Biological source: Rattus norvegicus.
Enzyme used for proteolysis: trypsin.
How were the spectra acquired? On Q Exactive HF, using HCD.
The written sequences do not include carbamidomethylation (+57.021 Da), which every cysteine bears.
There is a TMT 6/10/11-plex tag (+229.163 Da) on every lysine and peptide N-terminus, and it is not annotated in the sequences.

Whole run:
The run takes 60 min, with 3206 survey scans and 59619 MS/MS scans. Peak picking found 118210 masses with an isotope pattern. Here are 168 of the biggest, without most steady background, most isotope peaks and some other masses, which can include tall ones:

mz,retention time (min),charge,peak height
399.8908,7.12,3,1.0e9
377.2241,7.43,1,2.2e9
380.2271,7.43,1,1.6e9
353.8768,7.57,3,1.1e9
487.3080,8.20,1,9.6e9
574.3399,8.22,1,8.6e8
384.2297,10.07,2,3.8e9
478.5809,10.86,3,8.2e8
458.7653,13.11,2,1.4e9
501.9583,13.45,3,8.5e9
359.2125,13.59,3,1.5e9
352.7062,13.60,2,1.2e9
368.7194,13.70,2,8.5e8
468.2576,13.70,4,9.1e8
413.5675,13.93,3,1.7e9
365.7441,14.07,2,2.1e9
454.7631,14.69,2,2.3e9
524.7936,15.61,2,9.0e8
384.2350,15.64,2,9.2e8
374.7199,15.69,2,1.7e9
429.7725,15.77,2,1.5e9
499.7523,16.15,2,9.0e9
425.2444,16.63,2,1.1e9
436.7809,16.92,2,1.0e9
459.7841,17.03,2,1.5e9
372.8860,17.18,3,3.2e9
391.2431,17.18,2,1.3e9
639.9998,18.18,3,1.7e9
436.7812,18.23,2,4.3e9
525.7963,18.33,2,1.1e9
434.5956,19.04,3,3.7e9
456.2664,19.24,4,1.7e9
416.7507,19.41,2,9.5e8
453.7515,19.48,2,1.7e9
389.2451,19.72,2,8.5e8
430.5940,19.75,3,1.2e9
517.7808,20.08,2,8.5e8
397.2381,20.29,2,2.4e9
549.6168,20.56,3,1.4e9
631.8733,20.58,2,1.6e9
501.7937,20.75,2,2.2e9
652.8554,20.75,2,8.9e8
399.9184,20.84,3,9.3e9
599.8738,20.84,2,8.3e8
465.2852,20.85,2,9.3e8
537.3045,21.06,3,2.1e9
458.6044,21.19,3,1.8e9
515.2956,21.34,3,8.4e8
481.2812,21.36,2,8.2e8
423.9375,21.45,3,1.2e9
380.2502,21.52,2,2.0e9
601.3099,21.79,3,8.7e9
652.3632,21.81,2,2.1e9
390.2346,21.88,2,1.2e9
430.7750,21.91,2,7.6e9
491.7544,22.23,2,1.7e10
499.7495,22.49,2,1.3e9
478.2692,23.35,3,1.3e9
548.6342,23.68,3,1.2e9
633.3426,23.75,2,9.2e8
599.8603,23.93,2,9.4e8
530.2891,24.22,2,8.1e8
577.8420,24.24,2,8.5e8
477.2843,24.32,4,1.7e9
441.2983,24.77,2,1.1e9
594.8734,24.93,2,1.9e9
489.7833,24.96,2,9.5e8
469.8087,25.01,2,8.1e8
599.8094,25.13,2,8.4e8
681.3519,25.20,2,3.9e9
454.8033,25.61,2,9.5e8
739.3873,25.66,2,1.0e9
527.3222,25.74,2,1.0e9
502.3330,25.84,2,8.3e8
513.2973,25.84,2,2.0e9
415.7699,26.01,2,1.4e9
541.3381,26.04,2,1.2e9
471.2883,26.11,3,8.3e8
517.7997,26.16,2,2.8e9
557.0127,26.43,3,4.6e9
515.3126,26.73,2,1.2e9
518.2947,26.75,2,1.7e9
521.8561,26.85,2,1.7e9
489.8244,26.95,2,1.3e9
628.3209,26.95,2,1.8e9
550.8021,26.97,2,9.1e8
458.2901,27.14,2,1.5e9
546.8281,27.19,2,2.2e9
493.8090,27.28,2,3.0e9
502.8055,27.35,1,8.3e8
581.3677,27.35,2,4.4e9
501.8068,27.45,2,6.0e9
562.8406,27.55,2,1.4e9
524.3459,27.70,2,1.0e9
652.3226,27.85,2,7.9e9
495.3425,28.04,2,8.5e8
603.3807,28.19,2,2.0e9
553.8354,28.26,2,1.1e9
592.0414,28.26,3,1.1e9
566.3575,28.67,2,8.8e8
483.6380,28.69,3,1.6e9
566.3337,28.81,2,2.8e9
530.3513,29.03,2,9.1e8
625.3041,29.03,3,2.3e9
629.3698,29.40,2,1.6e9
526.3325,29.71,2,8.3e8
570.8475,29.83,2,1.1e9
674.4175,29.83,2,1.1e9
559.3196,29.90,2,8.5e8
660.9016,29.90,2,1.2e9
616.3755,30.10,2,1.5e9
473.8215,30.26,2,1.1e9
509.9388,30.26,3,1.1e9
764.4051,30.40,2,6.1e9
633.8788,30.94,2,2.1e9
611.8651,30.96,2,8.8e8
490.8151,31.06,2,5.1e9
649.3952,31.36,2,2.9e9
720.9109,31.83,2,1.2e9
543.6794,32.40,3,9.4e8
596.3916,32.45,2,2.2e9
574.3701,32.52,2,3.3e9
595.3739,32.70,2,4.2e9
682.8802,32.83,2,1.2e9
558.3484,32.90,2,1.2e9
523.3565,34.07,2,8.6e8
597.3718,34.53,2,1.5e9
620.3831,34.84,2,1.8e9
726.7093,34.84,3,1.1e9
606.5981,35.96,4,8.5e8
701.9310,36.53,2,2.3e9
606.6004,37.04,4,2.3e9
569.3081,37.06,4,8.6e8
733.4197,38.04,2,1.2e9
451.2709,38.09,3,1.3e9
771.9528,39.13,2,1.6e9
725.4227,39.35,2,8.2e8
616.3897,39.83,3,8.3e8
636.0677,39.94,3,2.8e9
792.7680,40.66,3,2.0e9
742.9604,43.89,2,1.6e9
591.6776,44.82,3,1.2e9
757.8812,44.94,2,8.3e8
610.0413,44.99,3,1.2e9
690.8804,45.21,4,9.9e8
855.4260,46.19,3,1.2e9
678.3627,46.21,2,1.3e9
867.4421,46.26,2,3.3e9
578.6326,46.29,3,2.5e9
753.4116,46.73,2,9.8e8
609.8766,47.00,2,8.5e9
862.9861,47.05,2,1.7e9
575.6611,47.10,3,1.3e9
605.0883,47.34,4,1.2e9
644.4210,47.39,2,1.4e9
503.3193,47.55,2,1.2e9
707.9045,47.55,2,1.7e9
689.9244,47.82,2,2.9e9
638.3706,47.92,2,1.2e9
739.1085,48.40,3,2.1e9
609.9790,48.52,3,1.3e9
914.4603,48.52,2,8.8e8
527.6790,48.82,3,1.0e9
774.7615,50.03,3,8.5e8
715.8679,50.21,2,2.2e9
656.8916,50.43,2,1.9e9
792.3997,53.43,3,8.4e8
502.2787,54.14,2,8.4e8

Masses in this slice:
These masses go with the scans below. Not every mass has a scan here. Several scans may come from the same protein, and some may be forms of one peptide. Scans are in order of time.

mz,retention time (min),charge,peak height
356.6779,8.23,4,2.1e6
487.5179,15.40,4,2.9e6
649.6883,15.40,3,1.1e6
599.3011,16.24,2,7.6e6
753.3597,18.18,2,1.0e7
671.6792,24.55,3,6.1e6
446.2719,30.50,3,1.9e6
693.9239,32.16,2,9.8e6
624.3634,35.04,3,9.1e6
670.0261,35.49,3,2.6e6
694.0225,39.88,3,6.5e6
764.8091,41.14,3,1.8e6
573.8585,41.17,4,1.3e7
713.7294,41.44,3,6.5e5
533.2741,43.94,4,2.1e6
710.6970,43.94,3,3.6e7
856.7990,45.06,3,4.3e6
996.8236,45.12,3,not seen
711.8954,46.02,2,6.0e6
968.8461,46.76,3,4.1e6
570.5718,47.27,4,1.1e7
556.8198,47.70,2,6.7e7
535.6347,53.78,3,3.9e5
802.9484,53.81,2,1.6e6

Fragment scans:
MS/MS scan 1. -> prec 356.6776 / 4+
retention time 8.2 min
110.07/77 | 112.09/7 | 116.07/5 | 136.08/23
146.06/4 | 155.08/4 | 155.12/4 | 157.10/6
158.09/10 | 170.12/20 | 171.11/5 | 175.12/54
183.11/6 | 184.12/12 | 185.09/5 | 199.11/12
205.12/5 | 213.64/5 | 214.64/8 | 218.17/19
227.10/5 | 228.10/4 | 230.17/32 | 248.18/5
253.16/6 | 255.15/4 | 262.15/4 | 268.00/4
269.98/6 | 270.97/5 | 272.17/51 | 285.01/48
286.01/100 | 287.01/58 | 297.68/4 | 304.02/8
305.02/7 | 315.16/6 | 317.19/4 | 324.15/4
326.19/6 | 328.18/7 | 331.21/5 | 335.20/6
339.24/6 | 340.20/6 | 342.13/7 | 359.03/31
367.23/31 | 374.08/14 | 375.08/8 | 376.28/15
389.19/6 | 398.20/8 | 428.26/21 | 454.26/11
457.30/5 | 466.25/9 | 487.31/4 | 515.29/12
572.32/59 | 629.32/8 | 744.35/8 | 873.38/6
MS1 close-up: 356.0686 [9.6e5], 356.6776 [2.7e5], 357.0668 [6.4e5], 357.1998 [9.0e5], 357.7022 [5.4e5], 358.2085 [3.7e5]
Match: not identified

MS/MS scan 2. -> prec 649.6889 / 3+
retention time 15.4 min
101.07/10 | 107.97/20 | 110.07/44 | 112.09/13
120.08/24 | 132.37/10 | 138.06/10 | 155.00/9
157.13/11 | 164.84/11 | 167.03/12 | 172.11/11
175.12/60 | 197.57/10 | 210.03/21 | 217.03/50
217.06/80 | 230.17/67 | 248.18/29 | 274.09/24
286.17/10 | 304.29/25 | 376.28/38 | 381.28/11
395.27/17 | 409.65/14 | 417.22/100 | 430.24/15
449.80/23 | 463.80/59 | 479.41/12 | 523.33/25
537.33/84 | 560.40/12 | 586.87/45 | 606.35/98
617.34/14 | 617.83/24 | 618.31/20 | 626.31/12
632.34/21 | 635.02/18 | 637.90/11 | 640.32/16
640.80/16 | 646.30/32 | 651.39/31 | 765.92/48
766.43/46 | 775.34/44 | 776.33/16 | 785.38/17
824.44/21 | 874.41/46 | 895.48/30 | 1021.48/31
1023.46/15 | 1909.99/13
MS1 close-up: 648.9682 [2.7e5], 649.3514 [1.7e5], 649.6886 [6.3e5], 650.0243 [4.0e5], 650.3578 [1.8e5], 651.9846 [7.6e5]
Match: KTTHFVEGGDAGNR
Confidence: 0.99
Protein: Large ribosomal subunit protein uL30 (Rpl7, P05426)
Annotation:
- 110.07: immonium H
- 112.09: immonium R-NH3
- 120.08: immonium F
- 175.12: y1
- 230.17: whole tag
- 395.27: b3 2+
- 417.22: y4
- 463.80: b4 2+
- 537.33: b5 2+
- 586.87: b6 2+
- 646.30: y7
- 651.39: b7 2+
- 765.92: b10 2+
- 775.34: y8
- 874.41: y9
- 1021.48: y10

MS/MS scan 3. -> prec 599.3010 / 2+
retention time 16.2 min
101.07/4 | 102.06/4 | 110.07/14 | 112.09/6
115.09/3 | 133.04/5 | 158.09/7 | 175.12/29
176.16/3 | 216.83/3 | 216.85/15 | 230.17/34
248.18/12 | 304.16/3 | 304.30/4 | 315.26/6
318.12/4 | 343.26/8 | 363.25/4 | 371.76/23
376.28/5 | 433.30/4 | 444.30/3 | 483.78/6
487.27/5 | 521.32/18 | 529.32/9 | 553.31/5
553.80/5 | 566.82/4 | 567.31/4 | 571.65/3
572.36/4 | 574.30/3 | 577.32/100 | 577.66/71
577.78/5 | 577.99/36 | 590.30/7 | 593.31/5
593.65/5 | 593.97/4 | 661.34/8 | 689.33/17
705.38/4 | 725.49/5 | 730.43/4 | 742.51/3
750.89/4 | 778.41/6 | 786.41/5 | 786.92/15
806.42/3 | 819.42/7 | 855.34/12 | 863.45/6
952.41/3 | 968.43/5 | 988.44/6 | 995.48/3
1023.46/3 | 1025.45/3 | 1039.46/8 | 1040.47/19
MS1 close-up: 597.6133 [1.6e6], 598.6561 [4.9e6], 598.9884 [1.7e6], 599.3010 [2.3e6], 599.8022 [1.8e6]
Match: LTTCTGCR
Confidence: 0.90
Protein: Zinc finger MYM-type containing 2 (Zmym2, A0ABK0L8Q0)
Annotation:
- 112.09: immonium R-NH3
- 133.04: immonium C(cam)
- 158.09: y1-NH3
- 175.12: y1
- 230.17: whole tag
- 315.26: a1
- 318.12: y2-NH3
- 343.26: b1
- 444.30: b2
- 590.30: precursor-H2O 2+
- 705.38: b4
- 806.42: b5
- 855.34: y7
- 863.45: b6
- 995.48: a7
- 1023.46: b7

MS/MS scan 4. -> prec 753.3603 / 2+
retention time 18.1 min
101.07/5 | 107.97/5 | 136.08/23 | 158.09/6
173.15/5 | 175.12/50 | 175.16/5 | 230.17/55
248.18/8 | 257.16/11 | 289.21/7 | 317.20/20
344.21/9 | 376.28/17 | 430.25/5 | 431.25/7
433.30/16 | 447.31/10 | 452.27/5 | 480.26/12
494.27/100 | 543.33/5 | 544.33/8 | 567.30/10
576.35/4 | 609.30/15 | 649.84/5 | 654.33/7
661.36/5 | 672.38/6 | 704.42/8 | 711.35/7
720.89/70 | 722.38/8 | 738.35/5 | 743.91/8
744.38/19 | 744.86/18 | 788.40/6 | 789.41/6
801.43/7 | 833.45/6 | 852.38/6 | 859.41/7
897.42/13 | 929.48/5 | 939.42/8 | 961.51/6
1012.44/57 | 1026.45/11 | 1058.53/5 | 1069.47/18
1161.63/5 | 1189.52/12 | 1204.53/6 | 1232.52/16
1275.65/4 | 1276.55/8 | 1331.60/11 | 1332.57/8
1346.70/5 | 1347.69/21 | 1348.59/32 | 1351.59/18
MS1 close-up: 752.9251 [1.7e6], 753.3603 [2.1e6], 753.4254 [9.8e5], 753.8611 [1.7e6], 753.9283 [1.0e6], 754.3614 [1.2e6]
Match: SYSSGGEDGYVR
Confidence: 0.99
Protein: Eukaryotic translation initiation factor 3 subunit I (Eif3i, B0BNA7)
Annotation:
- 136.08: immonium Y
- 158.09: y1-NH3
- 175.12: y1
- 230.17: whole tag
- 257.16: y2-NH3
- 289.21: a1
- 317.20: b1
- 452.27: a2
- 480.26: b2
- 494.27: y4
- 567.30: b3
- 609.30: y5
- 654.33: b4
- 711.35: b5
- 738.35: y6
- 852.38: y8
- 897.42: b7
- 939.42: y9
- 1012.44: b8
- 1026.45: y10
- 1069.47: b9
- 1189.52: y11
- 1204.53: a10
- 1232.52: b10
- 1331.60: b11
Likely co-fragmented peptide: NSLQEQEAK, 2+, precursor 752.92. Ions: y1 376.28, b2 431.25, y2 447.31, b3 544.33, y3 576.35, b4 672.38, b5 801.43, b7 1058.53, y8 1161.63

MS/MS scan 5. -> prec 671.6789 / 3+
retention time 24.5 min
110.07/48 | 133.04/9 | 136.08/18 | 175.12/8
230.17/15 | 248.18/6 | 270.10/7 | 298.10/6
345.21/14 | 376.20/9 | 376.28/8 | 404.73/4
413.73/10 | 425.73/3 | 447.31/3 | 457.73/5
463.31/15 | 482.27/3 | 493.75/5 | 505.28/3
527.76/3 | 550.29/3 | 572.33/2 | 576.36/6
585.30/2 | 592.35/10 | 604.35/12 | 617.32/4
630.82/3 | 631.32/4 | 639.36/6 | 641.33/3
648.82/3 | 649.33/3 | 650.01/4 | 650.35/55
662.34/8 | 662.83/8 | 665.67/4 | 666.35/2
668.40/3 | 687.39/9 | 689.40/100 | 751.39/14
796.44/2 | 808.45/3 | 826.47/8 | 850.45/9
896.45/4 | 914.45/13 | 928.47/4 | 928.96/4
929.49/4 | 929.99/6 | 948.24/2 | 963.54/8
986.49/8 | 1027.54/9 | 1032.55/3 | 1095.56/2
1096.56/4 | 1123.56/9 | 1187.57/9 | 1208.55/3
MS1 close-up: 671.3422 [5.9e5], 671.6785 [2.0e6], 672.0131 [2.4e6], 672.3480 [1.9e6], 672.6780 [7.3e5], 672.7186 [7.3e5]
Match: SSTVM(ox)YICHPESK
Confidence: 0.99
Protein: Endoplasmic reticulum lectin (Erlec1, A6JQD3)
Annotation:
- 110.07: immonium H
- 133.04: immonium C(cam)
- 136.08: immonium Y
- 230.17: whole tag
- 270.10: CH-CO internal
- 298.10: CH internal
- 345.21: y4 2+
- 376.28: y1
- 404.73: y5-H2O 2+
- 413.73: y5 2+
- 463.31: y2
- 493.75: y6 2+
- 505.28: b3
- 550.29: y7 2+
- 576.36: a4
- 592.35: y3
- 604.35: b4
- 650.35: precursor-CH4SO 3+
- 665.67: precursor-H2O 3+
- 687.39: b5-CH4SO
- 689.40: y4
- 751.39: b5
- 808.45: y5-H2O
- 826.47: y5
- 850.45: b6-CH4SO
- 914.45: b6
- 963.54: b7-CH4SO
- 986.49: y6
- 1027.54: b7
- 1123.56: b8-CH4SO
- 1187.57: b8

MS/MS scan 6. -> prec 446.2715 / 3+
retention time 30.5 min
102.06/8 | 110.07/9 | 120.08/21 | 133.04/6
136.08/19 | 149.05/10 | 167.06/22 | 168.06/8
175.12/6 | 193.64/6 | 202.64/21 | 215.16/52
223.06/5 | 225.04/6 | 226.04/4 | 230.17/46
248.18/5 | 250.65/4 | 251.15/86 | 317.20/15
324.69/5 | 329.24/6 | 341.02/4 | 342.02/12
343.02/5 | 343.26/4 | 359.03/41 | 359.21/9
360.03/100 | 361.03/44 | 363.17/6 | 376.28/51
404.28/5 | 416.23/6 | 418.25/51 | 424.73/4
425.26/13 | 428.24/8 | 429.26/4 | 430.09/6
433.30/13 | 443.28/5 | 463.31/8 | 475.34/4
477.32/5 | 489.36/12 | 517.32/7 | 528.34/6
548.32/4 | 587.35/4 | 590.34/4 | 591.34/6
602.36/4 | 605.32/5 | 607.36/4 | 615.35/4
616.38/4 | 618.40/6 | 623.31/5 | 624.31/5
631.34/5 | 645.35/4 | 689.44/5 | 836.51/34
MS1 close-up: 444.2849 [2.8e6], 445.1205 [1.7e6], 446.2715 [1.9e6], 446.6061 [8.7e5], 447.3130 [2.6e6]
Match: RN(deam)FAELK
Confidence: 0.80
Lower-ranked matches: RFDEAIK, 0.15
More than one sequence is compatible with the scan.
Protein: Large ribosomal subunit protein uL30 (Rpl7, P05426), if the peptide is right
Annotation, taking the likeliest candidate:
- 102.06: immonium E
- 120.08: immonium F
- 193.64: b1 2+
- 230.17: whole tag
- 251.15: b2 2+
- 324.69: b3 2+
- 376.28: y1
- 424.73: b5 2+
- 489.36: y2
- 618.40: y3
- 631.34: b3-NH3
- 689.44: y4
- 836.51: y5

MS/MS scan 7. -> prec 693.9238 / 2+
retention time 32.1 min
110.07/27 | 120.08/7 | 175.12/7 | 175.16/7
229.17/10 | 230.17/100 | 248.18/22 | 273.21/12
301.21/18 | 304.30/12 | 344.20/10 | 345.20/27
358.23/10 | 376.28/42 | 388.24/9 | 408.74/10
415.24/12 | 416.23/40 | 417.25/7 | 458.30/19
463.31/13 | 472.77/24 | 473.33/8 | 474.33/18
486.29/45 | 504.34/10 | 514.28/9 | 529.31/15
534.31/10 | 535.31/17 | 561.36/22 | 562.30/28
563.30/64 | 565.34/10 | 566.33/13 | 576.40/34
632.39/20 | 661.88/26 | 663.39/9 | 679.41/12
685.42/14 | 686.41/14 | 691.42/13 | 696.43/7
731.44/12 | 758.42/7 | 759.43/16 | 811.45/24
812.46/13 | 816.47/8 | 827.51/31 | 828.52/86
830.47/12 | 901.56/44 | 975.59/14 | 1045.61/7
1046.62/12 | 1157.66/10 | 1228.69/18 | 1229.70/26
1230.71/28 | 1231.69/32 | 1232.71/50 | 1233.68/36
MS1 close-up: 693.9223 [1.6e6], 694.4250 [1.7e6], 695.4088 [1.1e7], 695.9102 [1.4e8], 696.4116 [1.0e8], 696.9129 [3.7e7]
Match: AGQPIDLSK
Confidence: 0.99
Protein: Coiled-coil and C2 domain-containing protein 1B (Cc2d1b, Q5FVK6)
Annotation:
- 230.17: whole tag
- 273.21: a1
- 301.21: b1
- 358.23: b2
- 376.28: y1
- 458.30: a3
- 463.31: y2
- 486.29: b3
- 535.31: y8-NH3 2+
- 565.34: b4-H2O
- 576.40: y3
- 685.42: precursor-NH3 2+
- 691.42: y4
- 696.43: b5
- 811.45: b6
- 901.56: y6

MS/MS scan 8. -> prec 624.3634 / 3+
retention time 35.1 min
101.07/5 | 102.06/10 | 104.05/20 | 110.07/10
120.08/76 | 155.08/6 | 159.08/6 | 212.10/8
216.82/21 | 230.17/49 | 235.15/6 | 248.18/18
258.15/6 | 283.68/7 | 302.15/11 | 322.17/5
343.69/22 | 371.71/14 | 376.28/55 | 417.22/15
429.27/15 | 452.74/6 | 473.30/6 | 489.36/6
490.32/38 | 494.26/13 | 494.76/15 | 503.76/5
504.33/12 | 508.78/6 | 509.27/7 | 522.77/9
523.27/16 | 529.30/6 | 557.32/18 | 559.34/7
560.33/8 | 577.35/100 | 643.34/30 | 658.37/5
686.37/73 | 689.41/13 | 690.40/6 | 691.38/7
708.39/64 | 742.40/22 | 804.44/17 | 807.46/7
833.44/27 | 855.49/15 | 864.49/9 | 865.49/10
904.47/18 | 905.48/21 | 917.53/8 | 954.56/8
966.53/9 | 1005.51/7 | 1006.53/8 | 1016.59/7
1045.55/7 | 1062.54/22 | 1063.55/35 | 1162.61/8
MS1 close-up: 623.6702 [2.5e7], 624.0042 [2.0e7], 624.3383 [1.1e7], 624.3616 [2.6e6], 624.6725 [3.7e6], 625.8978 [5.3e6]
Match: GAGNNVLVIDGQQK
Confidence: 0.99
Protein: Zinc finger MYM-type containing 2 (Zmym2, A0ABK0L8Q0)
Annotation:
- 101.07: immonium Q
- 230.17: whole tag
- 376.28: y1
- 504.33: y2
- 643.34: b5
- 689.41: y4
- 742.40: b6
- 804.44: y5
- 855.49: b7
- 917.53: y6
- 954.56: b8
- 1016.59: y7

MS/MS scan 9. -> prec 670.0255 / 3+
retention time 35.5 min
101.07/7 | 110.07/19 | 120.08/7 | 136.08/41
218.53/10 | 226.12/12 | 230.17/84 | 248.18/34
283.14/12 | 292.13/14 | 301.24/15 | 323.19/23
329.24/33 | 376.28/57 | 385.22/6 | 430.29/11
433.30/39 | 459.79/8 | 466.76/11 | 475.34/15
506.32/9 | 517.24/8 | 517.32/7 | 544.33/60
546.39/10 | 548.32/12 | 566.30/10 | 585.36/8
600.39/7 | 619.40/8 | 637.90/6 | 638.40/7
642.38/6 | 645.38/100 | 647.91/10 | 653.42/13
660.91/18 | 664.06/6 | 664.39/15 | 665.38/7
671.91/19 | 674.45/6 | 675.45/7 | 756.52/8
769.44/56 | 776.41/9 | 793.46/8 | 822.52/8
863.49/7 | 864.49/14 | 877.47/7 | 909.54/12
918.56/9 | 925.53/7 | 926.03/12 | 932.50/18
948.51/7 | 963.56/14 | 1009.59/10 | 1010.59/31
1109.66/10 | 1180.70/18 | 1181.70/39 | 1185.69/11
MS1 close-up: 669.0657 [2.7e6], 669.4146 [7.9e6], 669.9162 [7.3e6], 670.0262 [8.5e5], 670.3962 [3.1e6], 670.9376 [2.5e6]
Match: NSLPQYQATMPDGK
Confidence: 0.99
Protein: Zinc finger MYM-type containing 2 (Zmym2, A0ABK0L8Q0)
Annotation:
- 101.07: immonium Q
- 136.08: immonium Y
- 230.17: whole tag
- 323.19: y4 2+
- 376.28: y1
- 433.30: y2
- 517.24: PQYQ internal
- 544.33: b3
- 548.32: y3
- 645.38: y4
- 769.44: b5
- 776.41: y5
- 877.47: y6
- 932.50: b6
- 948.51: y7

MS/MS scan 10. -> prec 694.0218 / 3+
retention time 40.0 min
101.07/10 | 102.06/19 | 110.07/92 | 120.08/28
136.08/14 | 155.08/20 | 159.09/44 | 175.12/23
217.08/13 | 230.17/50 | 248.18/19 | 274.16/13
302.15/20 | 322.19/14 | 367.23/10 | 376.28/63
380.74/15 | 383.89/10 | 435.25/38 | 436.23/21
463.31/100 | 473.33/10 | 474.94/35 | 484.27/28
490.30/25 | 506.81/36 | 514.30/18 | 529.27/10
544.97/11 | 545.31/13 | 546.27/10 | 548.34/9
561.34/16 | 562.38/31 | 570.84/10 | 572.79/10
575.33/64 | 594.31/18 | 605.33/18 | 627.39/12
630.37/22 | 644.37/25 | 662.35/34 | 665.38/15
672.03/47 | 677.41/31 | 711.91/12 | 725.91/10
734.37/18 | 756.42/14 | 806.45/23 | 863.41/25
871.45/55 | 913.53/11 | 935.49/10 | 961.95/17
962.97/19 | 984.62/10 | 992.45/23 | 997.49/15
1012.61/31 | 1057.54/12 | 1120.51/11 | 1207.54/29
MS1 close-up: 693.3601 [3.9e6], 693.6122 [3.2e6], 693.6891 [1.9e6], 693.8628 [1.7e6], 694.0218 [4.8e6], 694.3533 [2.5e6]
Match: HFIEDWSEEDVSK as its M+1 isotope
Confidence: 0.99
Protein: WD repeat, SAM and U-box domain-containing protein 1 (Wdsub1, Q5FVN8)
Annotation:
- 102.06: immonium E
- 110.07: immonium H
- 120.08: immonium F
- 159.09: immonium W
- 230.17: whole tag
- 367.23: b1
- 376.28: y1
- 436.23: b5 2+
- 463.31: y2
- 514.30: b2
- 529.27: b6 2+
- 562.38: y3
- 572.79: b7 2+
- 677.41: y4
- 756.42: b4
- 806.45: y5
- 871.45: b5
- 935.49: y6
- 1057.54: b6

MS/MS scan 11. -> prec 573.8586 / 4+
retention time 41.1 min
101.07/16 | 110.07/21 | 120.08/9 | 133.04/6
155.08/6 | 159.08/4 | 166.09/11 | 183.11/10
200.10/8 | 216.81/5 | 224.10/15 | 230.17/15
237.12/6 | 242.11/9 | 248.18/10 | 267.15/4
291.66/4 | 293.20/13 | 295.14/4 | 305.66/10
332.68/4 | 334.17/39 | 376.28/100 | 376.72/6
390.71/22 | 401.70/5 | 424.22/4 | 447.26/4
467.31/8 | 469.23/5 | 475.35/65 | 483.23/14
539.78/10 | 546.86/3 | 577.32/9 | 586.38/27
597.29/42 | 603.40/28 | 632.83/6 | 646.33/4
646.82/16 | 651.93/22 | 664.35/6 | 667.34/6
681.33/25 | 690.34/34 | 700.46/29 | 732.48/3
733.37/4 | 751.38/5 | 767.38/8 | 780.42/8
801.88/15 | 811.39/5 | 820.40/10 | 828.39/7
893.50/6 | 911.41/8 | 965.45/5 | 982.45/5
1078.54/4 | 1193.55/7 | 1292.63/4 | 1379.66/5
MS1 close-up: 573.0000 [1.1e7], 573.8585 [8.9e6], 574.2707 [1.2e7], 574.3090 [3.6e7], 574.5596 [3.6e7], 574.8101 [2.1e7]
Match: ENHGLLPPLYKPVK
Confidence: 0.99
Protein: Transmembrane protein 130 (Tmem130, A0ABK0M060)
Annotation:
- 110.07: immonium H
- 230.17: whole tag
- 305.66: b3 2+
- 334.17: b4 2+
- 376.28: y1
- 390.71: b5 2+
- 447.26: b6 2+
- 467.31: y8 3+
- 475.35: y2
- 546.86: y5 2+
- 603.40: y6 2+
- 651.93: y7 2+
- 667.34: b4
- 700.46: y8 2+
- 780.42: b5
- 893.50: b6
Likely co-fragmented peptide: FAESSCAF, 2+, precursor 574.27. Ions: y1 166.09, y2 237.12, b3 577.32, b4 664.35, b5 751.38, b6 911.41, b7 982.45

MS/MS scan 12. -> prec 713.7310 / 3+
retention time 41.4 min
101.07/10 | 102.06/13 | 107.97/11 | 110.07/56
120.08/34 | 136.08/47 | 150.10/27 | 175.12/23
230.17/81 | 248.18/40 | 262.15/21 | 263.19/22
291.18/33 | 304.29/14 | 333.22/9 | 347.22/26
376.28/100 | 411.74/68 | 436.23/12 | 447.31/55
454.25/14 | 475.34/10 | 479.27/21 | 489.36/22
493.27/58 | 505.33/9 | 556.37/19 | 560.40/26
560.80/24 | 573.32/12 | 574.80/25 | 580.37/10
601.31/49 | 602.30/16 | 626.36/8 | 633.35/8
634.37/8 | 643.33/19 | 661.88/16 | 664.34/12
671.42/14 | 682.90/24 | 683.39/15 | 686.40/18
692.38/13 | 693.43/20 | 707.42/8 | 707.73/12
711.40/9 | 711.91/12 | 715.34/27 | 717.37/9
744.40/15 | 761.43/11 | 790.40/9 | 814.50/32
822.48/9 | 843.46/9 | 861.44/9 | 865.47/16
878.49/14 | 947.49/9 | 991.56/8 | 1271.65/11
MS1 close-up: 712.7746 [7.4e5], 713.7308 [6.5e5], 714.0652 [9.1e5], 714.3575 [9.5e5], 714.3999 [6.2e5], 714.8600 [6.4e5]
Match: VNIHEYYLGNM(ox)LAK
Confidence: 0.99
Protein: Endoplasmic reticulum lectin (Erlec1, A6JQD3)
Annotation:
- 102.06: immonium E
- 110.07: immonium H
- 136.08: immonium Y
- 230.17: whole tag
- 347.22: b4 2+
- 376.28: y1
- 411.74: b5 2+
- 447.31: y2
- 493.27: b6 2+
- 556.37: b3
- 560.40: y3
- 574.80: b7 2+
- 707.73: precursor-H2O 3+
- 790.40: b11 2+
- 814.50: y6-CH4SO
- 822.48: b5
- 878.49: y6

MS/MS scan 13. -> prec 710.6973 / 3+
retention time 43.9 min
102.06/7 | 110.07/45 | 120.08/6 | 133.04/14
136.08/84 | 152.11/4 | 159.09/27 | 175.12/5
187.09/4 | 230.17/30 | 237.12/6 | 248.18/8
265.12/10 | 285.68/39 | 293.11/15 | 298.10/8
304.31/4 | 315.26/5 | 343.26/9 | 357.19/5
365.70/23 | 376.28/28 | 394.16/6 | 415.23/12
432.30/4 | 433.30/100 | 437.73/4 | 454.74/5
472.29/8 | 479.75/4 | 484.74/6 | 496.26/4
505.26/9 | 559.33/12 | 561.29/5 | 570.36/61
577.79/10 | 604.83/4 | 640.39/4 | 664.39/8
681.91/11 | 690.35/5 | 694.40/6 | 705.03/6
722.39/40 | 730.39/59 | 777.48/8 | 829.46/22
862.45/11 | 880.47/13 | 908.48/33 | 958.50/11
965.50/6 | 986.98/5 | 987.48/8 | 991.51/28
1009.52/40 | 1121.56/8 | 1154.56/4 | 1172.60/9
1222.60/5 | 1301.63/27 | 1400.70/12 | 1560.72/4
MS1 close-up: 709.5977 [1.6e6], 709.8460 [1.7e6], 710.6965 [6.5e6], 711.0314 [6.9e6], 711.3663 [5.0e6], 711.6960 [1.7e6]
Match: IESYWTYEVCHGK
Confidence: 0.99
Protein: Endoplasmic reticulum lectin (Erlec1, A6JQD3)
Annotation:
- 102.06: immonium E
- 110.07: immonium H
- 133.04: immonium C(cam)
- 136.08: immonium Y
- 159.09: immonium W
- 230.17: whole tag
- 237.12: TY-CO internal
- 265.12: TY internal
- 285.68: y3 2+
- 293.11: YE internal
- 298.10: CH internal
- 315.26: a1
- 343.26: b1
- 357.19: y4-NH3 2+
- 365.70: y4 2+
- 376.28: y1
- 394.16: TYE internal
- 415.23: y5 2+
- 433.30: y2
- 472.29: b2
- 479.75: y6 2+
- 559.33: b3
- 561.29: y7 2+
- 570.36: y3
- 694.40: a4
- 722.39: b4
- 730.39: y4
- 829.46: y5
- 908.48: b5
- 958.50: y6
- 991.51: b6-H2O
- 1009.52: b6
- 1121.56: y7
- 1222.60: y8
- 1301.63: b8
- 1400.70: b9
- 1560.72: b10

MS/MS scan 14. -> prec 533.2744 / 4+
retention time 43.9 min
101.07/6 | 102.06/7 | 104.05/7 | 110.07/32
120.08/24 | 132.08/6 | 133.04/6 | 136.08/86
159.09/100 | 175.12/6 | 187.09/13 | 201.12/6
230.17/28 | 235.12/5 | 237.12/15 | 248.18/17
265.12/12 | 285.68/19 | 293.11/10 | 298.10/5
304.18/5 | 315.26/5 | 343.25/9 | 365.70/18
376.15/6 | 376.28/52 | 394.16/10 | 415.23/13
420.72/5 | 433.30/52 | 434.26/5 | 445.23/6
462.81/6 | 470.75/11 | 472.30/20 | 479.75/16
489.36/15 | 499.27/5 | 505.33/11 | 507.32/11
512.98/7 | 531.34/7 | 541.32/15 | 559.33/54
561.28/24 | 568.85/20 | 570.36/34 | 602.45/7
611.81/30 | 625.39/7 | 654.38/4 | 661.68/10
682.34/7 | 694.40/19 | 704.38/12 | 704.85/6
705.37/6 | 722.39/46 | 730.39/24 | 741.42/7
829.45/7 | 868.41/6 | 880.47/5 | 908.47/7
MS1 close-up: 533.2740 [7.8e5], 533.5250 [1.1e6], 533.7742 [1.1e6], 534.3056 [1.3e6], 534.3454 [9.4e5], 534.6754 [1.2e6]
Same neutral mass as scan 13, in a different charge state and at about the same time. Shared peaks include scan 13's y3, y3 2+, y4, y4 2+, y5, y5 2+, y6 2+ and y7 2+.
Match: IESYWTYEVCHGK
Confidence: 0.99
Protein: Endoplasmic reticulum lectin (Erlec1, A6JQD3)
Annotation:
- 102.06: immonium E
- 110.07: immonium H
- 133.04: immonium C(cam)
- 136.08: immonium Y
- 159.09: immonium W
- 230.17: whole tag
- 237.12: TY-CO internal
- 265.12: TY internal
- 285.68: y3 2+
- 293.11: YE internal
- 298.10: CH internal
- 315.26: a1
- 343.25: b1
- 365.70: y4 2+
- 376.15: TYE-H2O internal
- 376.28: y1
- 394.16: TYE internal
- 415.23: y5 2+
- 433.30: y2
- 470.75: y6-H2O 2+
- 472.30: b2
- 479.75: y6 2+
- 531.34: a3
- 541.32: b3-H2O
- 559.33: b3
- 561.28: y7 2+
- 570.36: y3
- 611.81: y8 2+
- 694.40: a4
- 704.38: b4-H2O
- 704.85: y9 2+
- 722.39: b4
- 730.39: y4
- 829.45: y5
- 880.47: a5
- 908.47: b5

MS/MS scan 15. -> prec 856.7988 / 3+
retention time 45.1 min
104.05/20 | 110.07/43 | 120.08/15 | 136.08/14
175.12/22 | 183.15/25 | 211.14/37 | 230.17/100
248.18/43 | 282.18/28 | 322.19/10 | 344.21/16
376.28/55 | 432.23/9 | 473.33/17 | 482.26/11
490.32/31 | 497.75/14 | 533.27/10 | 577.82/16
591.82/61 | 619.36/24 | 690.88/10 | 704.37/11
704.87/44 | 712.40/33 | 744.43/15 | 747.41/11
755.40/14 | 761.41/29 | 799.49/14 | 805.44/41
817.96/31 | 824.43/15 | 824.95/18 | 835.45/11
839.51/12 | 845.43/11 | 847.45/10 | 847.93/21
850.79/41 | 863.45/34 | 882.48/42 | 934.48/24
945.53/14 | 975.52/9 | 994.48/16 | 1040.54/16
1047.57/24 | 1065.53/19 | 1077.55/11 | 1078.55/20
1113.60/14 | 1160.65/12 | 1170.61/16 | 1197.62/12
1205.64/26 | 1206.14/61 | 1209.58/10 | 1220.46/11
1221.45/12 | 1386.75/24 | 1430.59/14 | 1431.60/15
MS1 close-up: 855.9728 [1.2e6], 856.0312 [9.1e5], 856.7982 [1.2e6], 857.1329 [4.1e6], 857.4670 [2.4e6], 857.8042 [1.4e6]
Match: NSFCSKPEILEWENK
Confidence: 0.99
Protein: Zinc finger MYM-type containing 2 (Zmym2, A0ABK0L8Q0)
Annotation:
- 120.08: immonium F
- 230.17: whole tag
- 344.21: b1
- 376.28: y1
- 490.32: y2
- 591.82: b6 2+
- 619.36: y3
- 704.87: b8 2+
- 761.41: b9 2+
- 805.44: y4
- 817.96: b10 2+
- 850.79: precursor-H2O 3+
- 882.48: b11 2+
- 934.48: y5
- 975.52: b12 2+
- 1047.57: y6
- 1160.65: y7
- 1386.75: y9

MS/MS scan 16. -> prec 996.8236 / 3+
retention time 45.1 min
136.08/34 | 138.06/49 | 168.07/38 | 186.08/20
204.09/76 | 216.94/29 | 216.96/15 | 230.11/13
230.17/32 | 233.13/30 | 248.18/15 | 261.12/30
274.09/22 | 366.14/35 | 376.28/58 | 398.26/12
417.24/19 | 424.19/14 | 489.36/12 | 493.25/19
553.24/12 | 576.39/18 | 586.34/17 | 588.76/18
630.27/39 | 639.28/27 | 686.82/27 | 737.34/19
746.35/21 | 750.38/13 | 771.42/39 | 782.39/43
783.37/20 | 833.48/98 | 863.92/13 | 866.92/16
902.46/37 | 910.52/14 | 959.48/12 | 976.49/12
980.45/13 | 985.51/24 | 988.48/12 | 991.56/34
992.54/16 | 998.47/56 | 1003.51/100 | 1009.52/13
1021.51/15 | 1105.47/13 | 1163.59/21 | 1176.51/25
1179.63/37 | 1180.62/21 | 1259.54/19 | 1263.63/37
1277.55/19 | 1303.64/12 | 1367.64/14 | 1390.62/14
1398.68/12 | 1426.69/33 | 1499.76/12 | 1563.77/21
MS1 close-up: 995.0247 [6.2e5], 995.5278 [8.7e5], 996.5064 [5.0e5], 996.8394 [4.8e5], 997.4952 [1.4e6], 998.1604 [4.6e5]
Match: NIEGQMTPYYPVGM(ox)GNGTPCSLK
Confidence: 0.90
Protein: Endoplasmic reticulum lectin (Erlec1, A6JQD3)
Annotation:
- 136.08: immonium Y
- 230.17: whole tag
- 376.28: y1
- 417.24: y5 2+
- 424.19: PYY internal
- 489.36: y2
- 576.39: y3
- 586.34: b3
- 771.42: b5
- 833.48: y5
- 902.46: b6
- 985.51: b7-H2O
- 1003.51: b7
- 1263.63: b9
- 1426.69: b10

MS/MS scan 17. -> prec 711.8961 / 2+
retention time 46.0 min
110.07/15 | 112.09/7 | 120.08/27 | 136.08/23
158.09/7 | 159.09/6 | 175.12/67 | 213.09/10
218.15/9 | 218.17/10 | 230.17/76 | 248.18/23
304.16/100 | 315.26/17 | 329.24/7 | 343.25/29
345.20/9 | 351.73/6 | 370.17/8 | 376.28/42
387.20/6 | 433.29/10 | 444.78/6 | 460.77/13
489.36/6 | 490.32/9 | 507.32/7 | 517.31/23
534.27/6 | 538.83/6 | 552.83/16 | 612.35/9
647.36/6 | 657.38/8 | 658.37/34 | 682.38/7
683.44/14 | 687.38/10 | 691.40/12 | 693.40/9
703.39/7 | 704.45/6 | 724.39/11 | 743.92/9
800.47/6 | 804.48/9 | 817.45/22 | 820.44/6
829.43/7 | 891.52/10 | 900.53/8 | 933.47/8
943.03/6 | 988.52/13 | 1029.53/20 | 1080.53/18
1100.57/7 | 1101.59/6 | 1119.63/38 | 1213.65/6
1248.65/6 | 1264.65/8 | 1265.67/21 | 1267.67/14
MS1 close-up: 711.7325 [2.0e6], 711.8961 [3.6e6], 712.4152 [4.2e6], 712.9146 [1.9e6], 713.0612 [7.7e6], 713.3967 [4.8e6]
Match: IFSNLSLDER
Confidence: 0.99
Protein: F-box and leucine-rich repeat protein 17 (Fbxl17, A0ABK0KYW3)
Annotation:
- 112.09: immonium R-NH3
- 120.08: immonium F
- 158.09: y1-NH3
- 175.12: y1
- 230.17: whole tag
- 304.16: y2
- 315.26: a1
- 343.25: b1
- 490.32: b2
- 691.40: b4
- 703.39: precursor-NH3 2+
- 804.48: b5
- 891.52: b6
- 933.47: y8
- 1080.53: y9
- 1101.59: b8-H2O
- 1119.63: b8
- 1248.65: b9

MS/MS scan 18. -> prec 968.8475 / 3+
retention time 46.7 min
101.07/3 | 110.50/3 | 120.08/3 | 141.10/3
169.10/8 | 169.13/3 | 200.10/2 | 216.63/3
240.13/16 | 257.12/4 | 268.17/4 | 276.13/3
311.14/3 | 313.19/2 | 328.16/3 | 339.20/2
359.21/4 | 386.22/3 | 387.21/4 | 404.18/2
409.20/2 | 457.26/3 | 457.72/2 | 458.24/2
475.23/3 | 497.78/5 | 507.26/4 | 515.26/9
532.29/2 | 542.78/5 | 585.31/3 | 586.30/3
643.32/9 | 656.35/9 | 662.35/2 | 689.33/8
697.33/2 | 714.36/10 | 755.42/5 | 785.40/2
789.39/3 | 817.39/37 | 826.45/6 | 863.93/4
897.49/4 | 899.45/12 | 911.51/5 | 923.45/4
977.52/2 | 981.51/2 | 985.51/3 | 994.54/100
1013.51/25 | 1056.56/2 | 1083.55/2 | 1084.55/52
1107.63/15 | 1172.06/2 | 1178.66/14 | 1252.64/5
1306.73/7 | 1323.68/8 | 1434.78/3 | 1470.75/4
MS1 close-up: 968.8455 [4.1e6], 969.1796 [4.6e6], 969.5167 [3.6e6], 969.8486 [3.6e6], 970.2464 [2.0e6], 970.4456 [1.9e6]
Match: DNTEQPVAPAAFQQALPAAVAQAGGPR
Confidence: 0.99
Protein: Coiled-coil and C2 domain-containing protein 1B (Cc2d1b, Q5FVK6)
Annotation:
- 101.07: immonium Q
- 120.08: immonium F
- 141.10: AP-CO internal
- 169.10: AP internal
- 200.10: QA internal
- 240.13: APA internal
- 257.12: QQ internal
- 268.17: PVA internal
- 276.13: FQ internal
- 313.19: QAL internal
- 328.16: QQA internal
- 339.20: VAPA internal
- 386.22: y4
- 387.21: PAAF internal
- 457.26: y5
- 475.23: AFQQ internal
- 497.78: y11 2+
- 515.26: PAAFQ internal
- 532.29: a3
- 585.31: y6
- 643.32: PAAFQQ internal
- 656.35: y7
- 689.33: b4
- 755.42: y8
- 789.39: a5
- 817.39: b5
- 826.45: y9
- 897.49: y10
- 977.52: y11-NH3
- 985.51: a7
- 994.54: y11
- 1013.51: b7
- 1056.56: a8
- 1084.55: b8
- 1107.63: y12
- 1178.66: y13
- 1252.64: b10
- 1306.73: y14
- 1323.68: b11
- 1434.78: y15
- 1470.75: b12

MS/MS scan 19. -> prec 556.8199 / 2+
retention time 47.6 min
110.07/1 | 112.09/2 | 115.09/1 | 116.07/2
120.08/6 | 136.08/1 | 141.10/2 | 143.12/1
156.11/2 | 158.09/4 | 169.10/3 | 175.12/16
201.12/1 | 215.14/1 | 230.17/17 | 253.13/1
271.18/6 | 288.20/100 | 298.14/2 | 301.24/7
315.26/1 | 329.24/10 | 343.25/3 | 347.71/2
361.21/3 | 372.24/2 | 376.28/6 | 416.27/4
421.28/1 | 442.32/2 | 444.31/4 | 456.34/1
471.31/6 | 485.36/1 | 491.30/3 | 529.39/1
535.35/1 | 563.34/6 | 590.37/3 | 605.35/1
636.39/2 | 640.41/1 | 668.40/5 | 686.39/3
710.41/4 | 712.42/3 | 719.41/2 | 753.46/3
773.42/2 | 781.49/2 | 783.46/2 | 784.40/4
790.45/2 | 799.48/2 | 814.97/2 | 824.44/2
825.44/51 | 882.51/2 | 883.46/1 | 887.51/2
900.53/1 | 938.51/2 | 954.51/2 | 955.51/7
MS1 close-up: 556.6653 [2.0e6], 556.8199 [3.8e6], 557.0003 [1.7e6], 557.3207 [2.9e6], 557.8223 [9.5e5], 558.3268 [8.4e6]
Match: VSFFDLR
Confidence: 0.98
Protein: Eukaryotic translation initiation factor 3 subunit I (Eif3i, B0BNA7)
Annotation:
- 112.09: immonium R-NH3
- 120.08: immonium F
- 158.09: y1-NH3
- 175.12: y1
- 230.17: whole tag
- 271.18: y2-NH3
- 288.20: y2
- 301.24: a1
- 329.24: b1
- 416.27: b2
- 535.35: a3
- 563.34: b3
- 710.41: b4
- 784.40: y6
- 825.44: b5

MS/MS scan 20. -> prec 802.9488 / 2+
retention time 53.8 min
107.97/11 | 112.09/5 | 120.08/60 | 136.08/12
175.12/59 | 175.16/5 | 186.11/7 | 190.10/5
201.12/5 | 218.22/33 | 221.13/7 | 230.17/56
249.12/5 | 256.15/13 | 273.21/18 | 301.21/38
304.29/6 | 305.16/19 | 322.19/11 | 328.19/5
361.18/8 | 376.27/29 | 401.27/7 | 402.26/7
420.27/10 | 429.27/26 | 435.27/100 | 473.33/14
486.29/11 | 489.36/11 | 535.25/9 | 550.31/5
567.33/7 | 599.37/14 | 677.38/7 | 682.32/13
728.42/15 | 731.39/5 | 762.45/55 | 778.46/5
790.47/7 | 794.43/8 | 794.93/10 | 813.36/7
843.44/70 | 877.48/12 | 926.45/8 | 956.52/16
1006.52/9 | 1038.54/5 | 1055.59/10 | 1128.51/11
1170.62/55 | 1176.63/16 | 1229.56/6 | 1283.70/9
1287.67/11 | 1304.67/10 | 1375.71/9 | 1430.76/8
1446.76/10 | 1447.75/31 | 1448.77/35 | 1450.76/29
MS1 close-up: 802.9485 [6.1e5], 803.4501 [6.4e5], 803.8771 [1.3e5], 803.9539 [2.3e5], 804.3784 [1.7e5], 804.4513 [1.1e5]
Match: AQGLEDLVDIFR
Confidence: 0.99
Protein: WD repeat, SAM and U-box domain-containing protein 1 (Wdsub1, Q5FVN8)
Annotation:
- 112.09: immonium R-NH3
- 120.08: immonium F
- 175.12: y1
- 230.17: whole tag
- 273.21: a1
- 301.21: b1
- 305.16: y2-NH3
- 322.19: y2
- 328.19: DLV internal
- 401.27: a2
- 429.27: b2
- 435.27: y3
- 486.29: b3
- 599.37: b4
- 728.42: b5
- 762.45: y6
- 794.43: precursor-NH3 2+
- 794.93: precursor-NH3 2+ isotope
- 843.44: b6
- 877.48: y7
- 956.52: b7
- 1006.52: y8
- 1055.59: b8
- 1170.62: b9
- 1176.63: y10
- 1283.70: b10
- 1287.67: y11-NH3
- 1304.67: y11
- 1430.76: b11

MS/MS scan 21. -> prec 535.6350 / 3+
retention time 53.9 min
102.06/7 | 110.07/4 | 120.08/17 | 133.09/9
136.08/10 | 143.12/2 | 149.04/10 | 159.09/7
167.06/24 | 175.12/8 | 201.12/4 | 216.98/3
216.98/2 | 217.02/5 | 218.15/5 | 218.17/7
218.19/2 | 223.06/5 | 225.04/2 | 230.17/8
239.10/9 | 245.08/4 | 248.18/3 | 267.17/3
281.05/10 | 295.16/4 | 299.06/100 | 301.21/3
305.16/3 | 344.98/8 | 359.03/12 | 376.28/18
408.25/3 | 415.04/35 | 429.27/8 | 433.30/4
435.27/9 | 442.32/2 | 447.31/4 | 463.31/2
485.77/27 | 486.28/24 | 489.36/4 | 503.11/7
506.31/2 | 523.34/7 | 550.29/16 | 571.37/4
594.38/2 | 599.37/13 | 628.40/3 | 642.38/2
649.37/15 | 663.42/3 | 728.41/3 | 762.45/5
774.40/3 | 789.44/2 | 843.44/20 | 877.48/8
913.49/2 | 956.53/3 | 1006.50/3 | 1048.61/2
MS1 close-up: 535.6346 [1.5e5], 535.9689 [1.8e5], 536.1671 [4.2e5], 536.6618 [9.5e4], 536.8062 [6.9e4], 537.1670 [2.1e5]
Same neutral mass as scan 20, at another charge and at about the same time. Shared peaks include scan 20's b5, b6, b7, y1, y3, y6, y7 and y8.
Match: AQGLEDLVDIFR
Confidence: 0.99
Protein: WD repeat, SAM and U-box domain-containing protein 1 (Wdsub1, Q5FVN8)
Annotation:
- 102.06: immonium E
- 120.08: immonium F
- 175.12: y1
- 230.17: whole tag
- 301.21: b1
- 305.16: y2-NH3
- 429.27: b2
- 435.27: y3
- 486.28: b3
- 550.29: y4
- 571.37: a4
- 599.37: b4
- 649.37: y5
- 728.41: b5
- 762.45: y6
- 843.44: b6
- 877.48: y7
- 956.53: b7
- 1006.50: y8

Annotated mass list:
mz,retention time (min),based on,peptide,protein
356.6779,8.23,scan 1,unlabelled,-
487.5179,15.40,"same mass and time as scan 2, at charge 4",KTTHFVEGGDAGNR,Rpl7
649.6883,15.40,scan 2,KTTHFVEGGDAGNR,Rpl7
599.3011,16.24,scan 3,LTTCTGCR,Zmym2
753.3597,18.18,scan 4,SYSSGGEDGYVR,Eif3i
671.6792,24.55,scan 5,SSTVM(ox)YICHPESK,Erlec1
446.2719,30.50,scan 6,RN(deam)FAELK (uncertain),"Rpl7, if the peptide is right"
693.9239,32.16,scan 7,AGQPIDLSK,Cc2d1b
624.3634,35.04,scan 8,GAGNNVLVIDGQQK,Zmym2
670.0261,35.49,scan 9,NSLPQYQATMPDGK,Zmym2
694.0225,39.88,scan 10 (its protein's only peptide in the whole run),HFIEDWSEEDVSK as its M+1 isotope,Wdsub1 (rests on one peptide)
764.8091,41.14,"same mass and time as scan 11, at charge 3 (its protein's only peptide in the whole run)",ENHGLLPPLYKPVK,Tmem130 (rests on one peptide)
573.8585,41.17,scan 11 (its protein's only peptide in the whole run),ENHGLLPPLYKPVK,Tmem130 (rests on one peptide)
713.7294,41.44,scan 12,VNIHEYYLGNM(ox)LAK,Erlec1
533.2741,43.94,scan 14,IESYWTYEVCHGK,Erlec1
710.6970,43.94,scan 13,IESYWTYEVCHGK,Erlec1
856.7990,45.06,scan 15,NSFCSKPEILEWENK,Zmym2
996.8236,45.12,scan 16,NIEGQMTPYYPVGM(ox)GNGTPCSLK,Erlec1
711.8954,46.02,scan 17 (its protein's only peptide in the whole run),IFSNLSLDER,Fbxl17 (rests on one peptide)
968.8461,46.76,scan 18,DNTEQPVAPAAFQQALPAAVAQAGGPR,Cc2d1b
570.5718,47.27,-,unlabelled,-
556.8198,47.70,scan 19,VSFFDLR,Eif3i
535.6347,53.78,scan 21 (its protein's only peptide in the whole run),AQGLEDLVDIFR,Wdsub1 (rests on one peptide)
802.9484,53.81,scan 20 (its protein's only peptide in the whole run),AQGLEDLVDIFR,Wdsub1 (rests on one peptide)

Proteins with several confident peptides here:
- Scans 3, 8, 9 and 15: 4 peptides of Zinc finger MYM-type containing 2 (Zmym2, A0ABK0L8Q0). These scans cover residues 523-536, 578-585, 635-648 and 689-703 of its 1422 residues.
- Scans 4 and 19: 2 peptides of Eukaryotic translation initiation factor 3 subunit I (Eif3i, B0BNA7). These scans cover residues 122-128 and 299-310 of its 325 residues.
- Scans 5, 12, 13, 14 and 16: 4 peptides of Endoplasmic reticulum lectin (Erlec1, A6JQD3). These scans cover residues 117-129, 144-157, 179-201 and 207-219 of its 482 residues.
- Scans 7 and 18: 2 peptides of Coiled-coil and C2 domain-containing protein 1B (Cc2d1b, Q5FVK6). These scans cover residues 139-165 and 574-582 of its 850 residues.
- Scans 10, 20 and 21: 2 peptides of WD repeat, SAM and U-box domain-containing protein 1 (Wdsub1, Q5FVN8). These scans cover residues 327-339 and 343-354 of its 476 residues.